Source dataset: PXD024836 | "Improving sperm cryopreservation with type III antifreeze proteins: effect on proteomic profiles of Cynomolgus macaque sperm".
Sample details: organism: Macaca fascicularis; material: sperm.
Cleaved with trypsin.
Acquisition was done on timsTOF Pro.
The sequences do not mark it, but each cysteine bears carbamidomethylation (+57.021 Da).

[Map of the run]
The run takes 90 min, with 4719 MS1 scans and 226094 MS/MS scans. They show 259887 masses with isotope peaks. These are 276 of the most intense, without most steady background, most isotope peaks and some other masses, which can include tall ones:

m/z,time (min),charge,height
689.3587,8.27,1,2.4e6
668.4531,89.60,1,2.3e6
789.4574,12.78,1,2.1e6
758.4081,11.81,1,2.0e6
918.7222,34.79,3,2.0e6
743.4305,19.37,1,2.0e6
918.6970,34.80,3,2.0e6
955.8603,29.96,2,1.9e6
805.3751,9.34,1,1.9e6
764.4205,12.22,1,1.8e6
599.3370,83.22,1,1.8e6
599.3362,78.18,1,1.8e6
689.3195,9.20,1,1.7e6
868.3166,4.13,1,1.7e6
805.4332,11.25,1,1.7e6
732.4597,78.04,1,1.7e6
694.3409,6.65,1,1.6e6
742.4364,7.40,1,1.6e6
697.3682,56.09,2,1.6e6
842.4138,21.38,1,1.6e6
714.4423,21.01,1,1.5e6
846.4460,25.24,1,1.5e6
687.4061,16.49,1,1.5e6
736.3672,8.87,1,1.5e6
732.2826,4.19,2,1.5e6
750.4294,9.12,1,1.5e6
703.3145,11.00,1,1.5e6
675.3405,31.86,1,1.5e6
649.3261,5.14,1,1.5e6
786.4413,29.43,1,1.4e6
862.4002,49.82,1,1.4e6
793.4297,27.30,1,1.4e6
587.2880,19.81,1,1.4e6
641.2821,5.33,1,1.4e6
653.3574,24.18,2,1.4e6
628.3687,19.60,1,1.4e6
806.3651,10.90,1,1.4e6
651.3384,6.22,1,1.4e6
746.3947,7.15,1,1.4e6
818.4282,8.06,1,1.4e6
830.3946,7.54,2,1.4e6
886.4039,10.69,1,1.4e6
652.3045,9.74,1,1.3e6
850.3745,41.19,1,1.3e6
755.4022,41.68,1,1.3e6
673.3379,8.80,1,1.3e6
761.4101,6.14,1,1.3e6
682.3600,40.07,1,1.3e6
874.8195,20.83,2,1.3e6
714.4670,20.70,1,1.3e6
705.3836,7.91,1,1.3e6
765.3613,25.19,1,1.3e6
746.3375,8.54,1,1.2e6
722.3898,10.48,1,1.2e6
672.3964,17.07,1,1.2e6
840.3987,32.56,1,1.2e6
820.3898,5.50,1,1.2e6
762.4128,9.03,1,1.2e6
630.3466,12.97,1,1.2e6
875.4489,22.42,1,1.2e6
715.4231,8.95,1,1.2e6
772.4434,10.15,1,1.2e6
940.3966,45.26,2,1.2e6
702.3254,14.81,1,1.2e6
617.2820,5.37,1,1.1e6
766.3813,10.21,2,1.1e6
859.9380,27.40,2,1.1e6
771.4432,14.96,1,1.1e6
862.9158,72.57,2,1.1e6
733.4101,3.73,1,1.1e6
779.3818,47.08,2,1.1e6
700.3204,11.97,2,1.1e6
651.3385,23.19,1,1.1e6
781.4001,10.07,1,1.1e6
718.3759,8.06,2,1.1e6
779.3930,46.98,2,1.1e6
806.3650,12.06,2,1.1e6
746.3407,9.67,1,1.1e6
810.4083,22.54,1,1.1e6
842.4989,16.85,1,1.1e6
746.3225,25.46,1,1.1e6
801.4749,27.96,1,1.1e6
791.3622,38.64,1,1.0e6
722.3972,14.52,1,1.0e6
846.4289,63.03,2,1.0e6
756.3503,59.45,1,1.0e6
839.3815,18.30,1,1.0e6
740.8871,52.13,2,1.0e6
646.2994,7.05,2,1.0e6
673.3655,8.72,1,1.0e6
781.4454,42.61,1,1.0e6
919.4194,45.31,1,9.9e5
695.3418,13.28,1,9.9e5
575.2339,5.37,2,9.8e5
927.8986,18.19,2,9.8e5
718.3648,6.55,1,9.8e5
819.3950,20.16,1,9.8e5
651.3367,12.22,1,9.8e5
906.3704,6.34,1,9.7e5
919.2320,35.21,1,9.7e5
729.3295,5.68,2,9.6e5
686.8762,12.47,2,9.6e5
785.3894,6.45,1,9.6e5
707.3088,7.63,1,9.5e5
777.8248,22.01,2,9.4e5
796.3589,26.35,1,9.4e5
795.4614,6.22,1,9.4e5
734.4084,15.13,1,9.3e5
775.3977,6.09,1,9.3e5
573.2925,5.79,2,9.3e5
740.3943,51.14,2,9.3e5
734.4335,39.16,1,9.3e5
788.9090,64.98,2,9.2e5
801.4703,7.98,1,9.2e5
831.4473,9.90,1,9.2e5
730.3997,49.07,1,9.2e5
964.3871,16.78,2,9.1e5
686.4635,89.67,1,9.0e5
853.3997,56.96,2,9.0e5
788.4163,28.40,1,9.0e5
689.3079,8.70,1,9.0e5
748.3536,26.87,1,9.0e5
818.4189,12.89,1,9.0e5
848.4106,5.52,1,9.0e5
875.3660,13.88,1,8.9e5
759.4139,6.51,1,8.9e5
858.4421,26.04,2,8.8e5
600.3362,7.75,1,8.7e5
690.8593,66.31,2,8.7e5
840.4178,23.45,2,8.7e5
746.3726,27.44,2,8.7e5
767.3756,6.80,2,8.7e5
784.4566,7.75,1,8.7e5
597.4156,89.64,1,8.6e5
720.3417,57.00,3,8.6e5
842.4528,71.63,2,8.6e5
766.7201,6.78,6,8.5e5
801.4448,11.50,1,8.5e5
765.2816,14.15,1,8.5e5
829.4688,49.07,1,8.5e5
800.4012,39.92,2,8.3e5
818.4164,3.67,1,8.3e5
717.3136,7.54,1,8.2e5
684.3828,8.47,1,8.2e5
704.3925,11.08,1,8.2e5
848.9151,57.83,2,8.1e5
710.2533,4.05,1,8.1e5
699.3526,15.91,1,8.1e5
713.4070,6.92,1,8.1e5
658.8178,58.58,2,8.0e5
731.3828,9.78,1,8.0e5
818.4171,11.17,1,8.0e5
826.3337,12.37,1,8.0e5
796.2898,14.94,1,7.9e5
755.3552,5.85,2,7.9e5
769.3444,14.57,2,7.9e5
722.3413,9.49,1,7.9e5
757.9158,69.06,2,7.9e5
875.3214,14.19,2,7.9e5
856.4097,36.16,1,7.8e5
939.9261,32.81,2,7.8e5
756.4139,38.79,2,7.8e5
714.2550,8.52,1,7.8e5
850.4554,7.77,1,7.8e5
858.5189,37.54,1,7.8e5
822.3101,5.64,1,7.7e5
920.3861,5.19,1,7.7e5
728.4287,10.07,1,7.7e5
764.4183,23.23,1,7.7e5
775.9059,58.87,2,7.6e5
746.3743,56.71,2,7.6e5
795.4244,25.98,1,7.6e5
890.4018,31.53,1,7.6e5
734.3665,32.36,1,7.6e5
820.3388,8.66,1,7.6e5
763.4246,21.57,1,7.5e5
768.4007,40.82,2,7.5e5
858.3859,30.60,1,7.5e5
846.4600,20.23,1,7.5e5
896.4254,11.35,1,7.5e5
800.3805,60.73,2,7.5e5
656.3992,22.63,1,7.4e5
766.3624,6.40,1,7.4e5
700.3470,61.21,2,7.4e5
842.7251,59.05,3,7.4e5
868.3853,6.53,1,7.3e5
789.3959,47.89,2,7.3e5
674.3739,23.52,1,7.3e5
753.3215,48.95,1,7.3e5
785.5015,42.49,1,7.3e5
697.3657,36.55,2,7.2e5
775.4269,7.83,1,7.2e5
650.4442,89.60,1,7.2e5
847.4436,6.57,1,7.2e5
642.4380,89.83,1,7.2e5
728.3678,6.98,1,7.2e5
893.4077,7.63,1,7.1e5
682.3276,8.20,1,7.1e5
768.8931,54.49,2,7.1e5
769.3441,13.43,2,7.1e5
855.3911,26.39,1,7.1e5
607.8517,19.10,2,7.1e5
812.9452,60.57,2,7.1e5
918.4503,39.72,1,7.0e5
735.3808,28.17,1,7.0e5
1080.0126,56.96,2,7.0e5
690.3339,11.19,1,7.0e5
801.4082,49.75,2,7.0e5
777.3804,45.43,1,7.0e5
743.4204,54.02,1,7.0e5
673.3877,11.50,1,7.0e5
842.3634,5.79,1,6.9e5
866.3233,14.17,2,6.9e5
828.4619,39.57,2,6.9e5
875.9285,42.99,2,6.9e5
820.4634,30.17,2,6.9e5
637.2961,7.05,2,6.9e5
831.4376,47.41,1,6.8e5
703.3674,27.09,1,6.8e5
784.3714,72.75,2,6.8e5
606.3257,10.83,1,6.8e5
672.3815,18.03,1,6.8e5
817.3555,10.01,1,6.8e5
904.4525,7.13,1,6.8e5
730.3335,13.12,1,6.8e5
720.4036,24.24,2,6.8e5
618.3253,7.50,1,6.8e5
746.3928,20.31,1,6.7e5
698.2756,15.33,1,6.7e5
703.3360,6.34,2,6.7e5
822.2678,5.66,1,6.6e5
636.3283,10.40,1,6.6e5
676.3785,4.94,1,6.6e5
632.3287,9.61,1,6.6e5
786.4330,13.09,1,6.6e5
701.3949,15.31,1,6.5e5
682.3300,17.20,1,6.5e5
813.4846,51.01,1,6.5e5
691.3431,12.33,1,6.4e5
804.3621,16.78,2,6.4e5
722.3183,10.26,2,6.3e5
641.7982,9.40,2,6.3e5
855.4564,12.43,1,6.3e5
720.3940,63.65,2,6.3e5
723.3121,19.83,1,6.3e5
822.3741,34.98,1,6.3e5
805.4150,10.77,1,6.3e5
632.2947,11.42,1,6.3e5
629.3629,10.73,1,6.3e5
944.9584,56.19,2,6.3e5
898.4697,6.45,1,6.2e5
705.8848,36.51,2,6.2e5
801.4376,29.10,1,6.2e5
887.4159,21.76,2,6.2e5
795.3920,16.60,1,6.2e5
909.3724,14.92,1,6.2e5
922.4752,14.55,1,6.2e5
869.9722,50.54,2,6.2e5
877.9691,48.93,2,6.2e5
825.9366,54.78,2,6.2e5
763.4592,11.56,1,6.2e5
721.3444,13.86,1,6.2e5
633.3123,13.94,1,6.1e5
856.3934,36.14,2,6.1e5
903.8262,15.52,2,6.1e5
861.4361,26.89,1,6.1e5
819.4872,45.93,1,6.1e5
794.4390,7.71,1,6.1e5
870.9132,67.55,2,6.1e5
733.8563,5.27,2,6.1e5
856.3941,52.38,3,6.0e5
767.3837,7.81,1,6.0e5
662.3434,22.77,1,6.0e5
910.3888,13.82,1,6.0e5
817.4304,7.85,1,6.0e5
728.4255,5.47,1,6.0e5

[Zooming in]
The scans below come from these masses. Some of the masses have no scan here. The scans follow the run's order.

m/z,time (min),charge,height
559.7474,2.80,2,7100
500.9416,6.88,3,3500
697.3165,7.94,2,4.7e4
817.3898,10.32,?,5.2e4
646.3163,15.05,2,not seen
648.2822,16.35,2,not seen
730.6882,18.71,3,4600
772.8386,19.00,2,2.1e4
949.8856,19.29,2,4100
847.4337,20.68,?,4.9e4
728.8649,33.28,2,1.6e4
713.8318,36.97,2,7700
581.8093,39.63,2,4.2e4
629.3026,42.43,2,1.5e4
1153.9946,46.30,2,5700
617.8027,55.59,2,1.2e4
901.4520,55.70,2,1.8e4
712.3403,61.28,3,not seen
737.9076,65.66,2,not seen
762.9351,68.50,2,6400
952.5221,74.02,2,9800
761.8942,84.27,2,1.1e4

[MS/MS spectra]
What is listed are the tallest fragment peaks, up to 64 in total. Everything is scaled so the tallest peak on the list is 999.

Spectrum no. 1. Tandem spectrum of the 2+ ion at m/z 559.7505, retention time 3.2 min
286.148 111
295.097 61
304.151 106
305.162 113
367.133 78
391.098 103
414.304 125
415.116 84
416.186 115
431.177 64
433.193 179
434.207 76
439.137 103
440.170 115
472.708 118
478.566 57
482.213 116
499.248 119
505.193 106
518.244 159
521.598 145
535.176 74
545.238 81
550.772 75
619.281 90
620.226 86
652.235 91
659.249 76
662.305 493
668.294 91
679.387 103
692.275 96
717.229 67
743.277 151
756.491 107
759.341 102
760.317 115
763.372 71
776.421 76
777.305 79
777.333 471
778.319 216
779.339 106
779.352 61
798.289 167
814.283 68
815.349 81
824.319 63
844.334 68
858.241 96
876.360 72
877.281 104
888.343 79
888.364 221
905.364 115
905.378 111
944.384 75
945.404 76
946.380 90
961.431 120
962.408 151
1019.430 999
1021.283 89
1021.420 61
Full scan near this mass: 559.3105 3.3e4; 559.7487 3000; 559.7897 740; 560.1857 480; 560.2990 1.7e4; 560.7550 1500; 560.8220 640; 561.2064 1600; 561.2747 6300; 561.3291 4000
Matched peaks:
286.148	y2-H2O
433.193	y3
440.170	b5-NH3
472.708	y8-H2O++
662.305	y5
668.294	b7-H2O
760.317	y6-NH3
777.333	y6
815.349	b8
888.364	y7-NH3
905.378	y7
944.384	b9
962.408	y8
1019.430	y9
Candidate: VGGQDTQEER
Assignment confidence: almost certain

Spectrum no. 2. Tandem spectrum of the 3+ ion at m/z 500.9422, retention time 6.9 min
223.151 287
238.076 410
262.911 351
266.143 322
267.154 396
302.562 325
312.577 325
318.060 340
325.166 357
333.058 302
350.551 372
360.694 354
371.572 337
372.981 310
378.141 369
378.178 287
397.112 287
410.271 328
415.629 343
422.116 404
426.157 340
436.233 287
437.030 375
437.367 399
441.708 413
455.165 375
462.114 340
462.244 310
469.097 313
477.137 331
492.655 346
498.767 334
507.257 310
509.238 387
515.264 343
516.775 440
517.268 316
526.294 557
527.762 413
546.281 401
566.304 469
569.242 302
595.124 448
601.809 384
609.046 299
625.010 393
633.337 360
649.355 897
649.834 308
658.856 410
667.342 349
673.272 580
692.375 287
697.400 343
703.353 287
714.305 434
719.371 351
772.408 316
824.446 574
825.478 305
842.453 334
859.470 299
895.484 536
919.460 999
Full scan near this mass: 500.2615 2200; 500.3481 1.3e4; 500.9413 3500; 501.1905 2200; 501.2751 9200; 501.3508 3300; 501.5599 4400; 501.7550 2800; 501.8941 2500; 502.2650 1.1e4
Matched peaks:
516.775	y9++
526.294	y4
649.355	y12-H2O++
649.834	y12-NH3++
824.446	y7
895.484	y8
Candidate: GKPSVHAQVAELHK
Assignment confidence: about even

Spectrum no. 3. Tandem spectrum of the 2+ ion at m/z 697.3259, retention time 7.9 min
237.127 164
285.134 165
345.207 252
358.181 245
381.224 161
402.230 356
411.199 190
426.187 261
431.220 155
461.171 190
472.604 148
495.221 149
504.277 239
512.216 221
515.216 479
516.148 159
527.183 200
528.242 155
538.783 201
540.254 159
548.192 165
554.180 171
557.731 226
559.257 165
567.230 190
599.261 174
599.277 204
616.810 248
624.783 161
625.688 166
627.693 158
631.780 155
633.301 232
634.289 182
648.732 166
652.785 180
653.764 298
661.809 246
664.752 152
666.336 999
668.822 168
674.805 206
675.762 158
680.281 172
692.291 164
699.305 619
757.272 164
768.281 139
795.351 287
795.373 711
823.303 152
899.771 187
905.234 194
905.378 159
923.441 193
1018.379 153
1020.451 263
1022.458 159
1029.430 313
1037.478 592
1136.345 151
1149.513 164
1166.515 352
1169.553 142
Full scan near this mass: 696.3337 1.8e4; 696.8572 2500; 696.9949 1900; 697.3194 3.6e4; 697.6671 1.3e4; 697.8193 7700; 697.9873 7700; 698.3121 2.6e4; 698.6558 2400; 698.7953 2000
Matched peaks:
345.207	y3
402.230	y4
599.277	b6
624.783	y11-NH3++
633.301	y11++
661.809	y12++
666.336	y6
795.373	y7
923.441	y8
1020.451	y9-NH3
1037.478	y9
1149.513	y10-NH3
1166.515	y10
Candidate: AGVENQEYTGPTK
Assignment confidence: almost certain

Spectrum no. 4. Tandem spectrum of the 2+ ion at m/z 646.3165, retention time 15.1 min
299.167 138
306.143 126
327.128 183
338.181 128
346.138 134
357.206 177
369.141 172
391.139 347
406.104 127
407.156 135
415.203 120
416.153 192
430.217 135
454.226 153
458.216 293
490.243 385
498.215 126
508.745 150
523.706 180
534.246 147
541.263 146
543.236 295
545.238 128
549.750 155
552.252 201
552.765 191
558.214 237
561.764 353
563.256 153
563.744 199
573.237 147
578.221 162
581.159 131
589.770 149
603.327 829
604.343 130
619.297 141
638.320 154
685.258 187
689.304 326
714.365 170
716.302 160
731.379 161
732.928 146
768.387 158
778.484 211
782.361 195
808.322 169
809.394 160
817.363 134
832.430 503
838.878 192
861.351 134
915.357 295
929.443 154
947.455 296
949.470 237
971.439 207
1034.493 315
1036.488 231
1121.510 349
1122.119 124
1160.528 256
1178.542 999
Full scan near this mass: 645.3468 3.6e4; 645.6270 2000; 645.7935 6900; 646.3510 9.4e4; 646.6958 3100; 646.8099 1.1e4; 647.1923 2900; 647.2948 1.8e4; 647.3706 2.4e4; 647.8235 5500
Matched peaks:
357.206	y3-H2O
391.139	internal SSDT
458.216	internal DTQL
490.243	y4
508.745	y9-H2O++
543.236	b6-H2O
552.252	y10-H2O++
589.770	y11++
603.327	y5
689.304	b7
714.365	y6-NH3
731.379	y6
832.430	y7
929.443	y8-H2O
947.455	y8
1034.493	y9
1121.510	y10
1160.528	y11-H2O
1178.542	y11
Candidate: IGSSDTQLDEVK
Assignment confidence: almost certain

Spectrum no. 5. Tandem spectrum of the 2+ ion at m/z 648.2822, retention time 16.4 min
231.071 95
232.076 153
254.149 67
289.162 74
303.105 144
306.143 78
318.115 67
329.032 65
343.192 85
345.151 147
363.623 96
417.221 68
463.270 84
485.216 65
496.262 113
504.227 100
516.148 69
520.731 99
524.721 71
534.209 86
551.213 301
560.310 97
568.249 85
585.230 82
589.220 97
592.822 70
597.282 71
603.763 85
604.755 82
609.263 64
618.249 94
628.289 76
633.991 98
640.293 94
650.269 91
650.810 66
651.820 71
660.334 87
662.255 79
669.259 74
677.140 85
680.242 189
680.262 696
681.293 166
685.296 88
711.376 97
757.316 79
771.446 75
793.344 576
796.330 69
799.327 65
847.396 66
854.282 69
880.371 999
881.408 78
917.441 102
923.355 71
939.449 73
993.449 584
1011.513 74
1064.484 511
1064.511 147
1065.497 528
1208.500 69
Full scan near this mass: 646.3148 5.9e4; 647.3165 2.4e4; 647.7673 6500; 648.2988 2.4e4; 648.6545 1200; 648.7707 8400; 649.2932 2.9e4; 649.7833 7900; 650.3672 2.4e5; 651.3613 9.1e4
Matched peaks:
232.076	b2
303.105	b3
318.115	y2-NH3
485.216	b5-H2O
551.213	y4
603.763	y10-H2O++
662.255	y5-H2O
680.262	y5
793.344	y6
880.371	y7
993.449	y8
1064.511	y9
Candidate: ACALSIEESCR
Assignment confidence: almost certain

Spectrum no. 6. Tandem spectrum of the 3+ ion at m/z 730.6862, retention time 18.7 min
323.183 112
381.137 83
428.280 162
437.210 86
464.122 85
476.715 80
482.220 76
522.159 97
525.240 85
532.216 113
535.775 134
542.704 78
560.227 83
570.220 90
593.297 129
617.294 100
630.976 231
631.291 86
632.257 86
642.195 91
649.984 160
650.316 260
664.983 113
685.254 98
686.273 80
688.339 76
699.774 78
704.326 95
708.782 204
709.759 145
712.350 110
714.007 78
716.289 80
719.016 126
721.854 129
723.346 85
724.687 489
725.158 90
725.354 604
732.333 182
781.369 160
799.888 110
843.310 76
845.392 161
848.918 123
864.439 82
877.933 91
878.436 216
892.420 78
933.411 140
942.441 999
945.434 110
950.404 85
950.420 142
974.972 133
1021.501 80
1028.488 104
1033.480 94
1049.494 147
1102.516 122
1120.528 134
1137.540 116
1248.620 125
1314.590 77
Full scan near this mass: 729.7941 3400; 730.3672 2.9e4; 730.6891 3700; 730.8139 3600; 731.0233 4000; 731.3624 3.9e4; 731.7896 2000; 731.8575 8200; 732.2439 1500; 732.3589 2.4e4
Matched peaks:
437.210	b4
535.775	y9++
593.297	b6
630.976	y18+++
649.984	y19+++
650.316	y19+++ isotope
704.326	b7-H2O
712.350	y6-H2O
721.854	b15-H2O++
724.687	parent-H2O+++
845.392	y7
848.918	y16++
942.441	y8
950.420	b10
1021.501	a11
1049.494	b11
1102.516	b12-H2O
1120.528	b12
1248.620	b13
Candidate: ELGHGVEGGNVAKPDPEVTER
Assignment confidence: highly likely

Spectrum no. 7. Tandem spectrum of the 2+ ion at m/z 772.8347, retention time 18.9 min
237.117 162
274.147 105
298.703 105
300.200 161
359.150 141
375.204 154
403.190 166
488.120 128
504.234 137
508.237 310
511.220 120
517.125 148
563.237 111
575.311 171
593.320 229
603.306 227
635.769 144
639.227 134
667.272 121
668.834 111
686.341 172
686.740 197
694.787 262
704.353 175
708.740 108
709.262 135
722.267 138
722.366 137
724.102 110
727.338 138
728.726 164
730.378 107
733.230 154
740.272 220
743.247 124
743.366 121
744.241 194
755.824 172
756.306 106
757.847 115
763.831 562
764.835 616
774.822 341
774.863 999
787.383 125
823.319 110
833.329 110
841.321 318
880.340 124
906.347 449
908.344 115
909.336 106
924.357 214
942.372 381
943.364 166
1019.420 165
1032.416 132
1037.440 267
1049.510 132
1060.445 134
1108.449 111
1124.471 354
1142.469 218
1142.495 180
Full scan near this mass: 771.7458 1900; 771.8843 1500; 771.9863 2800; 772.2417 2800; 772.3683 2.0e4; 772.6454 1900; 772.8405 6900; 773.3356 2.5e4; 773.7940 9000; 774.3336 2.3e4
Matched peaks:
403.190	b4-H2O
508.237	b5
603.306	b6-H2O
639.227	y5
686.341	b7-H2O
694.787	y12++
704.353	b7
722.267	y6-H2O
740.272	y6
763.831	parent-H2O++
841.321	y7
906.347	y8-H2O
924.357	y8
1037.440	y9
1124.471	y10
Candidate: GVTYSLT(-h2o)TTCCSGR
Assignment confidence: less likely

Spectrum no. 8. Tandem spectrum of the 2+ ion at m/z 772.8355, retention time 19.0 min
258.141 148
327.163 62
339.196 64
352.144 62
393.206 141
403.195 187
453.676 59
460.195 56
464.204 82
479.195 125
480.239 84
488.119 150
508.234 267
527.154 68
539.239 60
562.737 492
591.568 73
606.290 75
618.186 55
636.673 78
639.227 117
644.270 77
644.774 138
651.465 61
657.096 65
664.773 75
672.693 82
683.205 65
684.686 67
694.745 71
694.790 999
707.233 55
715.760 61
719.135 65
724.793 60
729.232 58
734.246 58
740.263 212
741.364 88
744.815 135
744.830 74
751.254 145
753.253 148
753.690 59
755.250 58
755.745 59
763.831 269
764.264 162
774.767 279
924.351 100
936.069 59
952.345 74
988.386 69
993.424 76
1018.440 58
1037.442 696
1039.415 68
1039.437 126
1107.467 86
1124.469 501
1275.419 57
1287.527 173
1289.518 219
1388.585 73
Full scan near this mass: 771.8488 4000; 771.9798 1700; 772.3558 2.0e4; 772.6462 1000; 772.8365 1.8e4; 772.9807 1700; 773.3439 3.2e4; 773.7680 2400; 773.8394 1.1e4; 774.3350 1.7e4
Matched peaks:
258.141	b3
352.144	internal TYS
403.195	b4-H2O
453.676	y8-H2O++
479.195	y4
480.239	a5
508.234	b5
562.737	y10++
639.227	y5
644.270	y11++
694.790	y12++
740.263	y6
763.831	parent-H2O++
924.351	y8
1037.442	y9
1124.469	y10
1287.527	y11
1388.585	y12
Candidate: GVTYSLT(-h2o)TTCCSGR
Assignment confidence: less likely
Close rivals: GVTYSLTT(-h2o)TCCSGR - less likely; GVTYSLTTT(-h2o)CCSGR - less likely
The fragments leave the site open.

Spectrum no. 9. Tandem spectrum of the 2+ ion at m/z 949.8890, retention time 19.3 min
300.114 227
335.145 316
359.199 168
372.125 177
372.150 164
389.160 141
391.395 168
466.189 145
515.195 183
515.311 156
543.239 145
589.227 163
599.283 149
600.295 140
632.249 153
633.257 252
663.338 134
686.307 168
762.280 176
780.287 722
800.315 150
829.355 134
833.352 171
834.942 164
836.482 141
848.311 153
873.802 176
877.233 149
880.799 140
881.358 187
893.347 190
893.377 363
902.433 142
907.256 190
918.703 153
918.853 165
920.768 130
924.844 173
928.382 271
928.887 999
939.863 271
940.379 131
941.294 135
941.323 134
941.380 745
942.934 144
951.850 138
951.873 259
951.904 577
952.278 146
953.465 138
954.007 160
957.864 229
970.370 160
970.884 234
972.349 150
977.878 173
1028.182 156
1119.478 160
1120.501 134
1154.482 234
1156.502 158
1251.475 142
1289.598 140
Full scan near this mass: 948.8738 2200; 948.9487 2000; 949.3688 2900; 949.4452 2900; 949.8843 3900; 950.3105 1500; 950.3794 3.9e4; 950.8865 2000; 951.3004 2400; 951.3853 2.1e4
Matched peaks:
335.145	y2
372.125	b3-NH3
389.160	b3
762.280	y6-H2O
780.287	y6
893.377	y7
941.380	parent-NH3++
1119.478	b10
1154.482	y9
1251.475	y10-NH3
Candidate: GCK(carb)GNANNFLSENDCR
Assignment confidence: less likely

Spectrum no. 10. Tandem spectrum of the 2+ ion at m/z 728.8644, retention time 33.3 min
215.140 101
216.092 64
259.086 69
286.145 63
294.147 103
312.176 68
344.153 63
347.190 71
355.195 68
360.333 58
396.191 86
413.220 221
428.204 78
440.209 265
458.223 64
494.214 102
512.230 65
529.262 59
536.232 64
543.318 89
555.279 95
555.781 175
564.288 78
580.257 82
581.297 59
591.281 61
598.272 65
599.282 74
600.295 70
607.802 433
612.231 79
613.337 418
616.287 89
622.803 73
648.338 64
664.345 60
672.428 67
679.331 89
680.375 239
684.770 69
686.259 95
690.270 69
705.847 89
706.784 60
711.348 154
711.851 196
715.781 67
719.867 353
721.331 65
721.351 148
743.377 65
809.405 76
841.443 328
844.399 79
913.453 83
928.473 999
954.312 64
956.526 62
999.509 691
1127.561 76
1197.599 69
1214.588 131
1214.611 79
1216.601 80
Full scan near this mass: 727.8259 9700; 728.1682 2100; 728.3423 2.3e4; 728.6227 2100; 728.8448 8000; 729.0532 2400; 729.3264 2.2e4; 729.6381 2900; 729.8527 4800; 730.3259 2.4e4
Matched peaks:
215.140	a2
312.176	y2
396.191	y3-NH3
413.220	y3
440.209	b4-H2O
458.223	b4
512.230	b5-NH3
529.262	b5
555.279	y10-H2O++
555.781	y10-NH3++
564.288	y10++
598.272	b6-H2O
599.282	y11-NH3++
607.802	y11++
613.337	y5
616.287	b6
664.345	y12++
711.348	b7-H2O
719.867	parent-H2O++
841.443	y7
844.399	b8
928.473	y8
999.509	y9
1127.561	y10
1214.611	y11
Candidate: ELSQASLDSITHR
Assignment confidence: almost certain

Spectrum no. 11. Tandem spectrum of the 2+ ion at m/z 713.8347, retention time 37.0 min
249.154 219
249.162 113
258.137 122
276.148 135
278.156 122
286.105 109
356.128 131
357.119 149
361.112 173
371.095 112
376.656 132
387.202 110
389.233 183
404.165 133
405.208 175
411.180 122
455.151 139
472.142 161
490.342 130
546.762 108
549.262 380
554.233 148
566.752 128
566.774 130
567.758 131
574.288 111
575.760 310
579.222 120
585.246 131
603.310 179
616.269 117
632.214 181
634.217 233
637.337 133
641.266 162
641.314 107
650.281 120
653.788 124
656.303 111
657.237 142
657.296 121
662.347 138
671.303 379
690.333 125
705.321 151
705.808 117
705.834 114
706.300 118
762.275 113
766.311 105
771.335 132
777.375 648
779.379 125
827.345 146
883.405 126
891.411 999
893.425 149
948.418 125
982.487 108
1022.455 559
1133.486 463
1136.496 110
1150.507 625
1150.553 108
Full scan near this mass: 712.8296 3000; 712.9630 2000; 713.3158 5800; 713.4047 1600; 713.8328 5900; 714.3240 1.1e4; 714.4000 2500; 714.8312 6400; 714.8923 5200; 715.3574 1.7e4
Matched peaks:
249.162	a2
258.137	y2-H2O
276.148	y2
361.112	internal MND
387.202	b3-H2O
389.233	y3
405.208	b3
549.262	y4
566.752	y9-H2O++
575.760	y9++
650.281	b5
657.296	y10++
662.347	y5
705.321	parent-NH3++
777.375	y6
891.411	y7
1022.455	y8
1133.486	y9-NH3
1150.507	y9
Candidate: LYQMNDLCIEK
Assignment confidence: almost certain

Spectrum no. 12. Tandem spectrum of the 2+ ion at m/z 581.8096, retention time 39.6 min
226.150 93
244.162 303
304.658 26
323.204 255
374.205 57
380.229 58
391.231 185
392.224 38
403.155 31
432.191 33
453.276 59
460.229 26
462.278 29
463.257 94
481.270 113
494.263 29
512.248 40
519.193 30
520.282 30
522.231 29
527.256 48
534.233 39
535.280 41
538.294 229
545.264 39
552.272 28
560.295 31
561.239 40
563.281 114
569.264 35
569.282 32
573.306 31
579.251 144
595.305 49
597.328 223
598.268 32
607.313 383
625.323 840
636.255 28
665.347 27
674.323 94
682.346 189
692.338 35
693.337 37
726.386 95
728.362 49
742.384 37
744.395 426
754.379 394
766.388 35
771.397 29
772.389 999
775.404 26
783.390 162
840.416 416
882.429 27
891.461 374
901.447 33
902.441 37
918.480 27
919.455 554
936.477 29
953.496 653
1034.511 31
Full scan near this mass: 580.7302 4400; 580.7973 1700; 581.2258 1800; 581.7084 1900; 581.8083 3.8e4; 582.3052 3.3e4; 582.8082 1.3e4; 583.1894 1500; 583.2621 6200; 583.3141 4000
Matched peaks: none
Candidate: none found

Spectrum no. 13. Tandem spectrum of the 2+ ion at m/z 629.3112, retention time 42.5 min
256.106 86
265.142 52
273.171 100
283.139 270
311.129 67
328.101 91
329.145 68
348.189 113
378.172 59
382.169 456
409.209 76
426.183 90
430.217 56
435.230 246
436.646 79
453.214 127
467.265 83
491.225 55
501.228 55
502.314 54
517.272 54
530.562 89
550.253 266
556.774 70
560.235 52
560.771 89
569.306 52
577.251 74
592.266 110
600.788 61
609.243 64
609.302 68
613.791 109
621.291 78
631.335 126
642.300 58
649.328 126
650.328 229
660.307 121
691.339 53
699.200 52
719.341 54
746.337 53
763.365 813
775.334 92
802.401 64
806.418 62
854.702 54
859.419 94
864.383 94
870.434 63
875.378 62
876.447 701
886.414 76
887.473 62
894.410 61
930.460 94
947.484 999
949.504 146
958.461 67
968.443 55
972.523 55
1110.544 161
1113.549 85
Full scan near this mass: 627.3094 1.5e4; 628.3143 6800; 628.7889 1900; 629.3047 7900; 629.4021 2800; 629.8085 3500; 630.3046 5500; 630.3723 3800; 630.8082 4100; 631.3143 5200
Matched peaks:
283.139	a2
348.189	internal YAL
382.169	b3
430.217	y7-NH3++
435.230	y3
550.253	y4
592.266	b5-NH3
609.302	b5
649.328	y5
691.339	b6-NH3
746.337	y6-NH3
763.365	y6
859.419	y7-NH3
876.447	y7
930.460	y8-NH3
947.484	y8
968.443	b8-H2O
1110.544	y9
Candidate: FYALNVDYPR
Assignment confidence: almost certain

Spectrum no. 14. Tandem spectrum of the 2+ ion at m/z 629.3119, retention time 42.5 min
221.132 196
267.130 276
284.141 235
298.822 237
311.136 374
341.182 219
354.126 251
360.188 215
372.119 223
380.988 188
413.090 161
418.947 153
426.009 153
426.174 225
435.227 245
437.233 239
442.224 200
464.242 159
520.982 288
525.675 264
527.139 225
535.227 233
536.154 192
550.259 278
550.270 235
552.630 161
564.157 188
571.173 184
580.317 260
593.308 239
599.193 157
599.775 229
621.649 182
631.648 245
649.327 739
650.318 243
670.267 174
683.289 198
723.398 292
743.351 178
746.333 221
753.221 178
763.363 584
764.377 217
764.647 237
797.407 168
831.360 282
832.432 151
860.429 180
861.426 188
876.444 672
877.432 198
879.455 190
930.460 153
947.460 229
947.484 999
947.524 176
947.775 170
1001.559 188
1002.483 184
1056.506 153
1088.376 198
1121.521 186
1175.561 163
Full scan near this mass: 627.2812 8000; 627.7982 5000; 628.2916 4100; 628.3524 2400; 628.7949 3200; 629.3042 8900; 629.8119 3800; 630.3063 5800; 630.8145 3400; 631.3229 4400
Same precursor as scan 13 and at about the same time. The peaks in common include scan 13's y3, y4, y5, y6, y7 and y8.
Matched peaks:
311.136	b2
435.227	y3
442.224	internal LNVD
550.259	y4
649.327	y5
746.333	y6-NH3
763.363	y6
876.444	y7
930.460	y8-NH3
947.484	y8
Candidate: FYALNVDYPR
Assignment confidence: almost certain

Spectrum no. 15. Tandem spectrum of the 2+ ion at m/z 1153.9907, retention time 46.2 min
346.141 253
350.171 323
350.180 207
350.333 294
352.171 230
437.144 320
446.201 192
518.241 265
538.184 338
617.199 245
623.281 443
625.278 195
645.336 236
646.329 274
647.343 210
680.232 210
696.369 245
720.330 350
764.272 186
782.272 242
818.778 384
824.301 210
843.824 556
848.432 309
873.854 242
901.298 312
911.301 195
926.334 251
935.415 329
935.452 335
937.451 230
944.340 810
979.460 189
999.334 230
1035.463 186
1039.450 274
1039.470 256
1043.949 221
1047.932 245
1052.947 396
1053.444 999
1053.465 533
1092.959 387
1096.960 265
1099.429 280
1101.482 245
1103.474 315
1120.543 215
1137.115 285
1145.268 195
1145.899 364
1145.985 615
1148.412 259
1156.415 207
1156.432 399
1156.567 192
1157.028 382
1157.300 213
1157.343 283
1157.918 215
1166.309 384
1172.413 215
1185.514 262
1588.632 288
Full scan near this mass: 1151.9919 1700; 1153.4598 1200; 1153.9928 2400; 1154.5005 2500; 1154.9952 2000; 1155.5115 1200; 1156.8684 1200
Matched peaks:
350.171	y3
437.144	b3
518.241	internal PCIF
538.184	b4
623.281	y5
720.330	y6
848.432	y7
926.334	b7-H2O
935.452	y8
944.340	b7
1043.949	b18-H2O++
1052.947	b18++
1092.959	b19-NH3++
1101.482	b19++
1172.413	b10
Candidate: FCETNEYGGNSLSKPCIFPS
Assignment confidence: almost certain

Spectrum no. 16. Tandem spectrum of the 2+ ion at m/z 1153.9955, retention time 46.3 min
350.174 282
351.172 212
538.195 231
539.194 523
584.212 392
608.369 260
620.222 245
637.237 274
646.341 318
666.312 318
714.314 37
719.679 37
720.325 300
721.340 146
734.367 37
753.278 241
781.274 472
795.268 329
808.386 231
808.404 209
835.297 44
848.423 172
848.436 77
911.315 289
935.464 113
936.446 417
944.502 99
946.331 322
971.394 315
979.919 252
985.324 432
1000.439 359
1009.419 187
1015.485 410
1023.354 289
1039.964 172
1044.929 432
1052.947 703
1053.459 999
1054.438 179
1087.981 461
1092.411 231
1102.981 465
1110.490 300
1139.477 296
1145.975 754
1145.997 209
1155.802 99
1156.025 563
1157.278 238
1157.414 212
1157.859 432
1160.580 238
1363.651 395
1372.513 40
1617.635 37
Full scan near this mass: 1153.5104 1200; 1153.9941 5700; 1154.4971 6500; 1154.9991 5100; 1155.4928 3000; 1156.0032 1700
Same precursor as scan 15 and at about the same time. Shared peaks include that scan's b4, b18++, y3, y6, y7 and y8.
Matched peaks:
350.174	y3
538.195	b4
720.325	y6
753.278	a6
781.274	b6
848.436	y7
935.464	y8
1000.439	y18++
1052.947	b18++
1363.651	y13
1372.513	b12
Candidate: FCETNEYGGNSLSKPCIFPS
Assignment confidence: highly likely

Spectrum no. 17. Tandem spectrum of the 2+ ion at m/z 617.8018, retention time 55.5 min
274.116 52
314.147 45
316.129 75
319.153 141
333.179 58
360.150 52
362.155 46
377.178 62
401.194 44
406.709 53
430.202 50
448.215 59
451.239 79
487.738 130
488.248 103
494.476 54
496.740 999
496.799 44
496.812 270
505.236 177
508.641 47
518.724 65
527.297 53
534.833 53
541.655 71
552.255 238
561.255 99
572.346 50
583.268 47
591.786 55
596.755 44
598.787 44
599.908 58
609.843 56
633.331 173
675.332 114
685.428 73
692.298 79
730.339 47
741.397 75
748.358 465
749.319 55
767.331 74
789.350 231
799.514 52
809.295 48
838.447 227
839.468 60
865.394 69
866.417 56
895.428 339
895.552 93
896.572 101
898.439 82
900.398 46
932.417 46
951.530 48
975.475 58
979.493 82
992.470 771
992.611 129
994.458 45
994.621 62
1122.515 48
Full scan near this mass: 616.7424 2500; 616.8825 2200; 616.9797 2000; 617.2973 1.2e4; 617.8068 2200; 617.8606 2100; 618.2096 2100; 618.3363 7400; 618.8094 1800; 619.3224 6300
Matched peaks:
319.153	y3
360.150	internal PFD
430.202	internal DKW
448.215	y7++
487.738	y8-H2O++
488.248	internal PFDK
496.740	y8++
505.236	y4
552.255	y9-H2O++
561.255	y9++
633.331	y5
730.339	y6-H2O
748.358	y6
789.350	internal PFDKWD
895.428	y7
898.439	b7-H2O
992.470	y8
Candidate: LEPFDKWDGK
Assignment confidence: almost certain

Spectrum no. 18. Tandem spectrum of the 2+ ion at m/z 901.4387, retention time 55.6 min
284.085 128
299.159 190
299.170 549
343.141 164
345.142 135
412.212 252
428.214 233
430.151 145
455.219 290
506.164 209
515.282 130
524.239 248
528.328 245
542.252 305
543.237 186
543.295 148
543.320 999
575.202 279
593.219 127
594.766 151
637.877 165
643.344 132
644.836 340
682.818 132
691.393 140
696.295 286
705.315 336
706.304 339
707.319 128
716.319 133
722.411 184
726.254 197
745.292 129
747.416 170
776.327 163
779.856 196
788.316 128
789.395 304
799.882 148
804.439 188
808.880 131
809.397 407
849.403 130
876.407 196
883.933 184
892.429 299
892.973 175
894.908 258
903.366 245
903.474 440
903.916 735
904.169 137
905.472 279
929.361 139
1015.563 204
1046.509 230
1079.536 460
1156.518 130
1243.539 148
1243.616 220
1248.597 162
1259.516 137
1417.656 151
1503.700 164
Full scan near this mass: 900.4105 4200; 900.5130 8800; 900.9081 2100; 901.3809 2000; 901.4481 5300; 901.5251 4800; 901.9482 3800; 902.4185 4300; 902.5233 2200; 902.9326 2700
Matched peaks:
299.170	b3
455.219	b5-H2O
542.252	b6-H2O
543.237	b6-NH3
543.320	y4
705.315	b7-H2O
706.304	b7-NH3
747.416	y6
799.882	y15-H2O++
804.439	y7
808.880	y15++
892.429	parent-H2O++
905.472	y8
1079.536	y10
1503.700	y14
Candidate: NAISSSYSSTGGFPWLK
Assignment confidence: highly likely

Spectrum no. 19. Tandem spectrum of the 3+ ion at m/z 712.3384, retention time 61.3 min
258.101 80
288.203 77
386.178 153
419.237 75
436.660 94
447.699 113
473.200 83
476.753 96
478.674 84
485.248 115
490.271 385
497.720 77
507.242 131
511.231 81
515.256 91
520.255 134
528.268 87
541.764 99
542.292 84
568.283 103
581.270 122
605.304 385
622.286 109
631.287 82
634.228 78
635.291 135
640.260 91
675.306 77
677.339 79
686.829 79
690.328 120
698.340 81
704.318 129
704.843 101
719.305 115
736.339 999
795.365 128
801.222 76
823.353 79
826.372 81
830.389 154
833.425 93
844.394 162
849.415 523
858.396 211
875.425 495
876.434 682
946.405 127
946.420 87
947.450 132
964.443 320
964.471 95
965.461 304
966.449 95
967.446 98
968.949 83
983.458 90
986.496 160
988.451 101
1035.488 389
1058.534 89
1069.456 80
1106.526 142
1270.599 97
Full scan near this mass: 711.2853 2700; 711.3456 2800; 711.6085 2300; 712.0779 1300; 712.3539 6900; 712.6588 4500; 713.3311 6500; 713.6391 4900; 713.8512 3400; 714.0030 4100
Matched peaks:
288.203	y2
386.178	internal FTH
419.237	y3
485.248	internal VFTH
490.271	y4
515.256	b9++
541.764	b10-H2O++
568.283	b5-H2O
605.304	y5
635.291	b12-NH3++
719.305	y6-NH3
736.339	y6
849.415	y7
858.396	b8
947.450	y8-NH3
964.471	y8
1035.488	y9
1106.526	y10
Candidate: TVFTHGSQK(carb)AADIMDAMLR
Assignment confidence: about even

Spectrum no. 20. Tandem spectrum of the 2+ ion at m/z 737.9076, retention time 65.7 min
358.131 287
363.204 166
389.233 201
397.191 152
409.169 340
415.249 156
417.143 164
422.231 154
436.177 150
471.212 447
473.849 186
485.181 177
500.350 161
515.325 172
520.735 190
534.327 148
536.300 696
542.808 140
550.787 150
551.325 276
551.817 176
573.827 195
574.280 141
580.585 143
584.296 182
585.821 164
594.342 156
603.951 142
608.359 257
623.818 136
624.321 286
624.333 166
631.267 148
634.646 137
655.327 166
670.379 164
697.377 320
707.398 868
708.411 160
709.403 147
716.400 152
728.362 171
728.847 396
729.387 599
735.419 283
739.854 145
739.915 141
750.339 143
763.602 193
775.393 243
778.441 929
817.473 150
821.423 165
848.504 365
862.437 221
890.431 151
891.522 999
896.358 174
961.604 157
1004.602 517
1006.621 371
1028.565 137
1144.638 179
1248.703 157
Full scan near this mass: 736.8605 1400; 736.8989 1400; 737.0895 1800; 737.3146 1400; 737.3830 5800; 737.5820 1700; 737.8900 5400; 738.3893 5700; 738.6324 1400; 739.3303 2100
Matched peaks:
358.131	internal NNE
389.233	y3
471.212	b4
536.300	y4
584.296	b5
697.377	b6
707.398	y5
729.387	parent-NH3++
778.441	y6
891.522	y7
1004.602	y8
Candidate: LNNELLAK(carb)FLEK
Assignment confidence: highly likely

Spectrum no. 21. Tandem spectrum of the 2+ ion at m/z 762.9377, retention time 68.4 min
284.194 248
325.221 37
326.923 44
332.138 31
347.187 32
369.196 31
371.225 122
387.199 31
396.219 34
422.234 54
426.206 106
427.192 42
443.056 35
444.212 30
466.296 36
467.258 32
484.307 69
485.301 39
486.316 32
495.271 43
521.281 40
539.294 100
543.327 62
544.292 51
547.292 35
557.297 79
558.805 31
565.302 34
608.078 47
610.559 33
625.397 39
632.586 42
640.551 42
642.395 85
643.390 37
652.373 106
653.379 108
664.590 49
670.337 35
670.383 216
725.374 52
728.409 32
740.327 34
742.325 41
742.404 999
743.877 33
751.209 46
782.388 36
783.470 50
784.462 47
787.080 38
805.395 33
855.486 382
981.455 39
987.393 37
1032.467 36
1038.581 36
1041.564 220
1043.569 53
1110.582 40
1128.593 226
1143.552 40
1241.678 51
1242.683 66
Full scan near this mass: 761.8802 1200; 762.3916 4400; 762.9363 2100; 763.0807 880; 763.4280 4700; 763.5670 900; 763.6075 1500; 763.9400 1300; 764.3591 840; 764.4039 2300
Matched peaks:
284.194	b3
347.187	y3
387.199	internal ISW
396.219	internal PVQA
466.296	b5-H2O
467.258	internal PVQAA
484.307	b5
521.281	y9++
642.395	a6
652.373	b6-H2O
670.383	b6
725.374	y7-NH3
742.404	y7
783.470	b7
855.486	y8
1041.564	y9
1110.582	y10-H2O
1128.593	y10
1241.678	y11
1242.683	y11 isotope
Candidate: GLIISWIPVQAAEK
Assignment confidence: highly likely

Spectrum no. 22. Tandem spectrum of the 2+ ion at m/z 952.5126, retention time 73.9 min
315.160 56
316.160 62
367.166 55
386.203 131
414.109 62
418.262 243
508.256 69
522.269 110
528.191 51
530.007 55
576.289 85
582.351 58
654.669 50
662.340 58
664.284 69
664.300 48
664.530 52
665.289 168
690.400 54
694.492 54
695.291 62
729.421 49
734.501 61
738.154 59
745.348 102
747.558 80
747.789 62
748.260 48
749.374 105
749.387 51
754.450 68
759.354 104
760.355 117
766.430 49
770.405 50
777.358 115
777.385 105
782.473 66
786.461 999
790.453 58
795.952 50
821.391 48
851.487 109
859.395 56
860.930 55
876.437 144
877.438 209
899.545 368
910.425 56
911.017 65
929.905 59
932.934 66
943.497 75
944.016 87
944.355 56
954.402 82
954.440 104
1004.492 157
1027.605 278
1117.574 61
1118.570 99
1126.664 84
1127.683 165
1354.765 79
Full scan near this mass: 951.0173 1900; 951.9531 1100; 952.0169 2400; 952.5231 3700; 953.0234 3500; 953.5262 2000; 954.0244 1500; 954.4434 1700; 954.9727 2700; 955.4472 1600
Matched peaks:
315.160	b3
386.203	b4
418.262	y4
664.300	b6
749.374	a7
759.354	b7-H2O
760.355	b7-NH3
777.385	b7
786.461	y8
851.487	y16++
859.395	b8-NH3
876.437	b8
877.438	b8 isotope
899.545	y9
943.497	parent-NH3++
1004.492	b9
1027.605	y10
1117.574	b10
1118.570	b10 isotope
1126.664	y11
1354.765	y13
Candidate: SNLAYDIVQLPTGLTGIK isolated at M+1
Assignment confidence: highly likely

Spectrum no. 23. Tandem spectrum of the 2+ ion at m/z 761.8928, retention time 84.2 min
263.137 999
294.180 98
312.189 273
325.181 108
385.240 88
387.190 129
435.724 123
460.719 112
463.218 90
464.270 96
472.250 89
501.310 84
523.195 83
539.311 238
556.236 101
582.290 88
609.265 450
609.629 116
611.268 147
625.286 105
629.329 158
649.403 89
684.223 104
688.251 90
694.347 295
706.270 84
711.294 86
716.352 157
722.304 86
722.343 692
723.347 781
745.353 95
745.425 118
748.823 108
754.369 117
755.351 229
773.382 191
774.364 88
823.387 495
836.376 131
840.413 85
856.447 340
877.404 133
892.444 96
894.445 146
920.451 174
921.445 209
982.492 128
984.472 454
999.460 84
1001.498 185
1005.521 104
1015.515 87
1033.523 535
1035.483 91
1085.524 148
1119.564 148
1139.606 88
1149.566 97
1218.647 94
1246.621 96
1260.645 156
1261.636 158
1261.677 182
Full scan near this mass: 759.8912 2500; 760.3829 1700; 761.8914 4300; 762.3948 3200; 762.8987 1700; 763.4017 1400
Matched peaks:
263.137	y2
294.180	internal PIT-H2O
312.189	internal PIT
325.181	b3
539.311	b5
856.447	b8
982.492	b10-H2O
984.472	y9
1085.524	y10
1260.645	b12
Candidate: NLPITPGYSGFIPF
Assignment confidence: more likely than not

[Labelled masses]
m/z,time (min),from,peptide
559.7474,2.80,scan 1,VGGQDTQEER
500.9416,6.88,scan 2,GKPSVHAQVAELHK (only a guess)
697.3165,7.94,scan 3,AGVENQEYTGPTK
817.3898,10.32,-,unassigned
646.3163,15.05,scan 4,IGSSDTQLDEVK
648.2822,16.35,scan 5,ACALSIEESCR
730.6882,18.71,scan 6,ELGHGVEGGNVAKPDPEVTER
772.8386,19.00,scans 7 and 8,GVTYSLT(-h2o)TTCCSGR (site uncertain)
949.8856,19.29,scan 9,GCK(carb)GNANNFLSENDCR (only a guess)
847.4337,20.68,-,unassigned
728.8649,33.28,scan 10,ELSQASLDSITHR
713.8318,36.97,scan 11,LYQMNDLCIEK
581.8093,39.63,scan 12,unassigned
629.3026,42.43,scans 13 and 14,FYALNVDYPR
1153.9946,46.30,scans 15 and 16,FCETNEYGGNSLSKPCIFPS
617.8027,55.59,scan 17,LEPFDKWDGK
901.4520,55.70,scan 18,NAISSSYSSTGGFPWLK
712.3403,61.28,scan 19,TVFTHGSQK(carb)AADIMDAMLR (only a guess)
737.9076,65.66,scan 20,LNNELLAK(carb)FLEK
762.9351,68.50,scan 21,GLIISWIPVQAAEK
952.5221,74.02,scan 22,SNLAYDIVQLPTGLTGIK isolated at M+1
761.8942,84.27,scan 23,NLPITPGYSGFIPF (uncertain)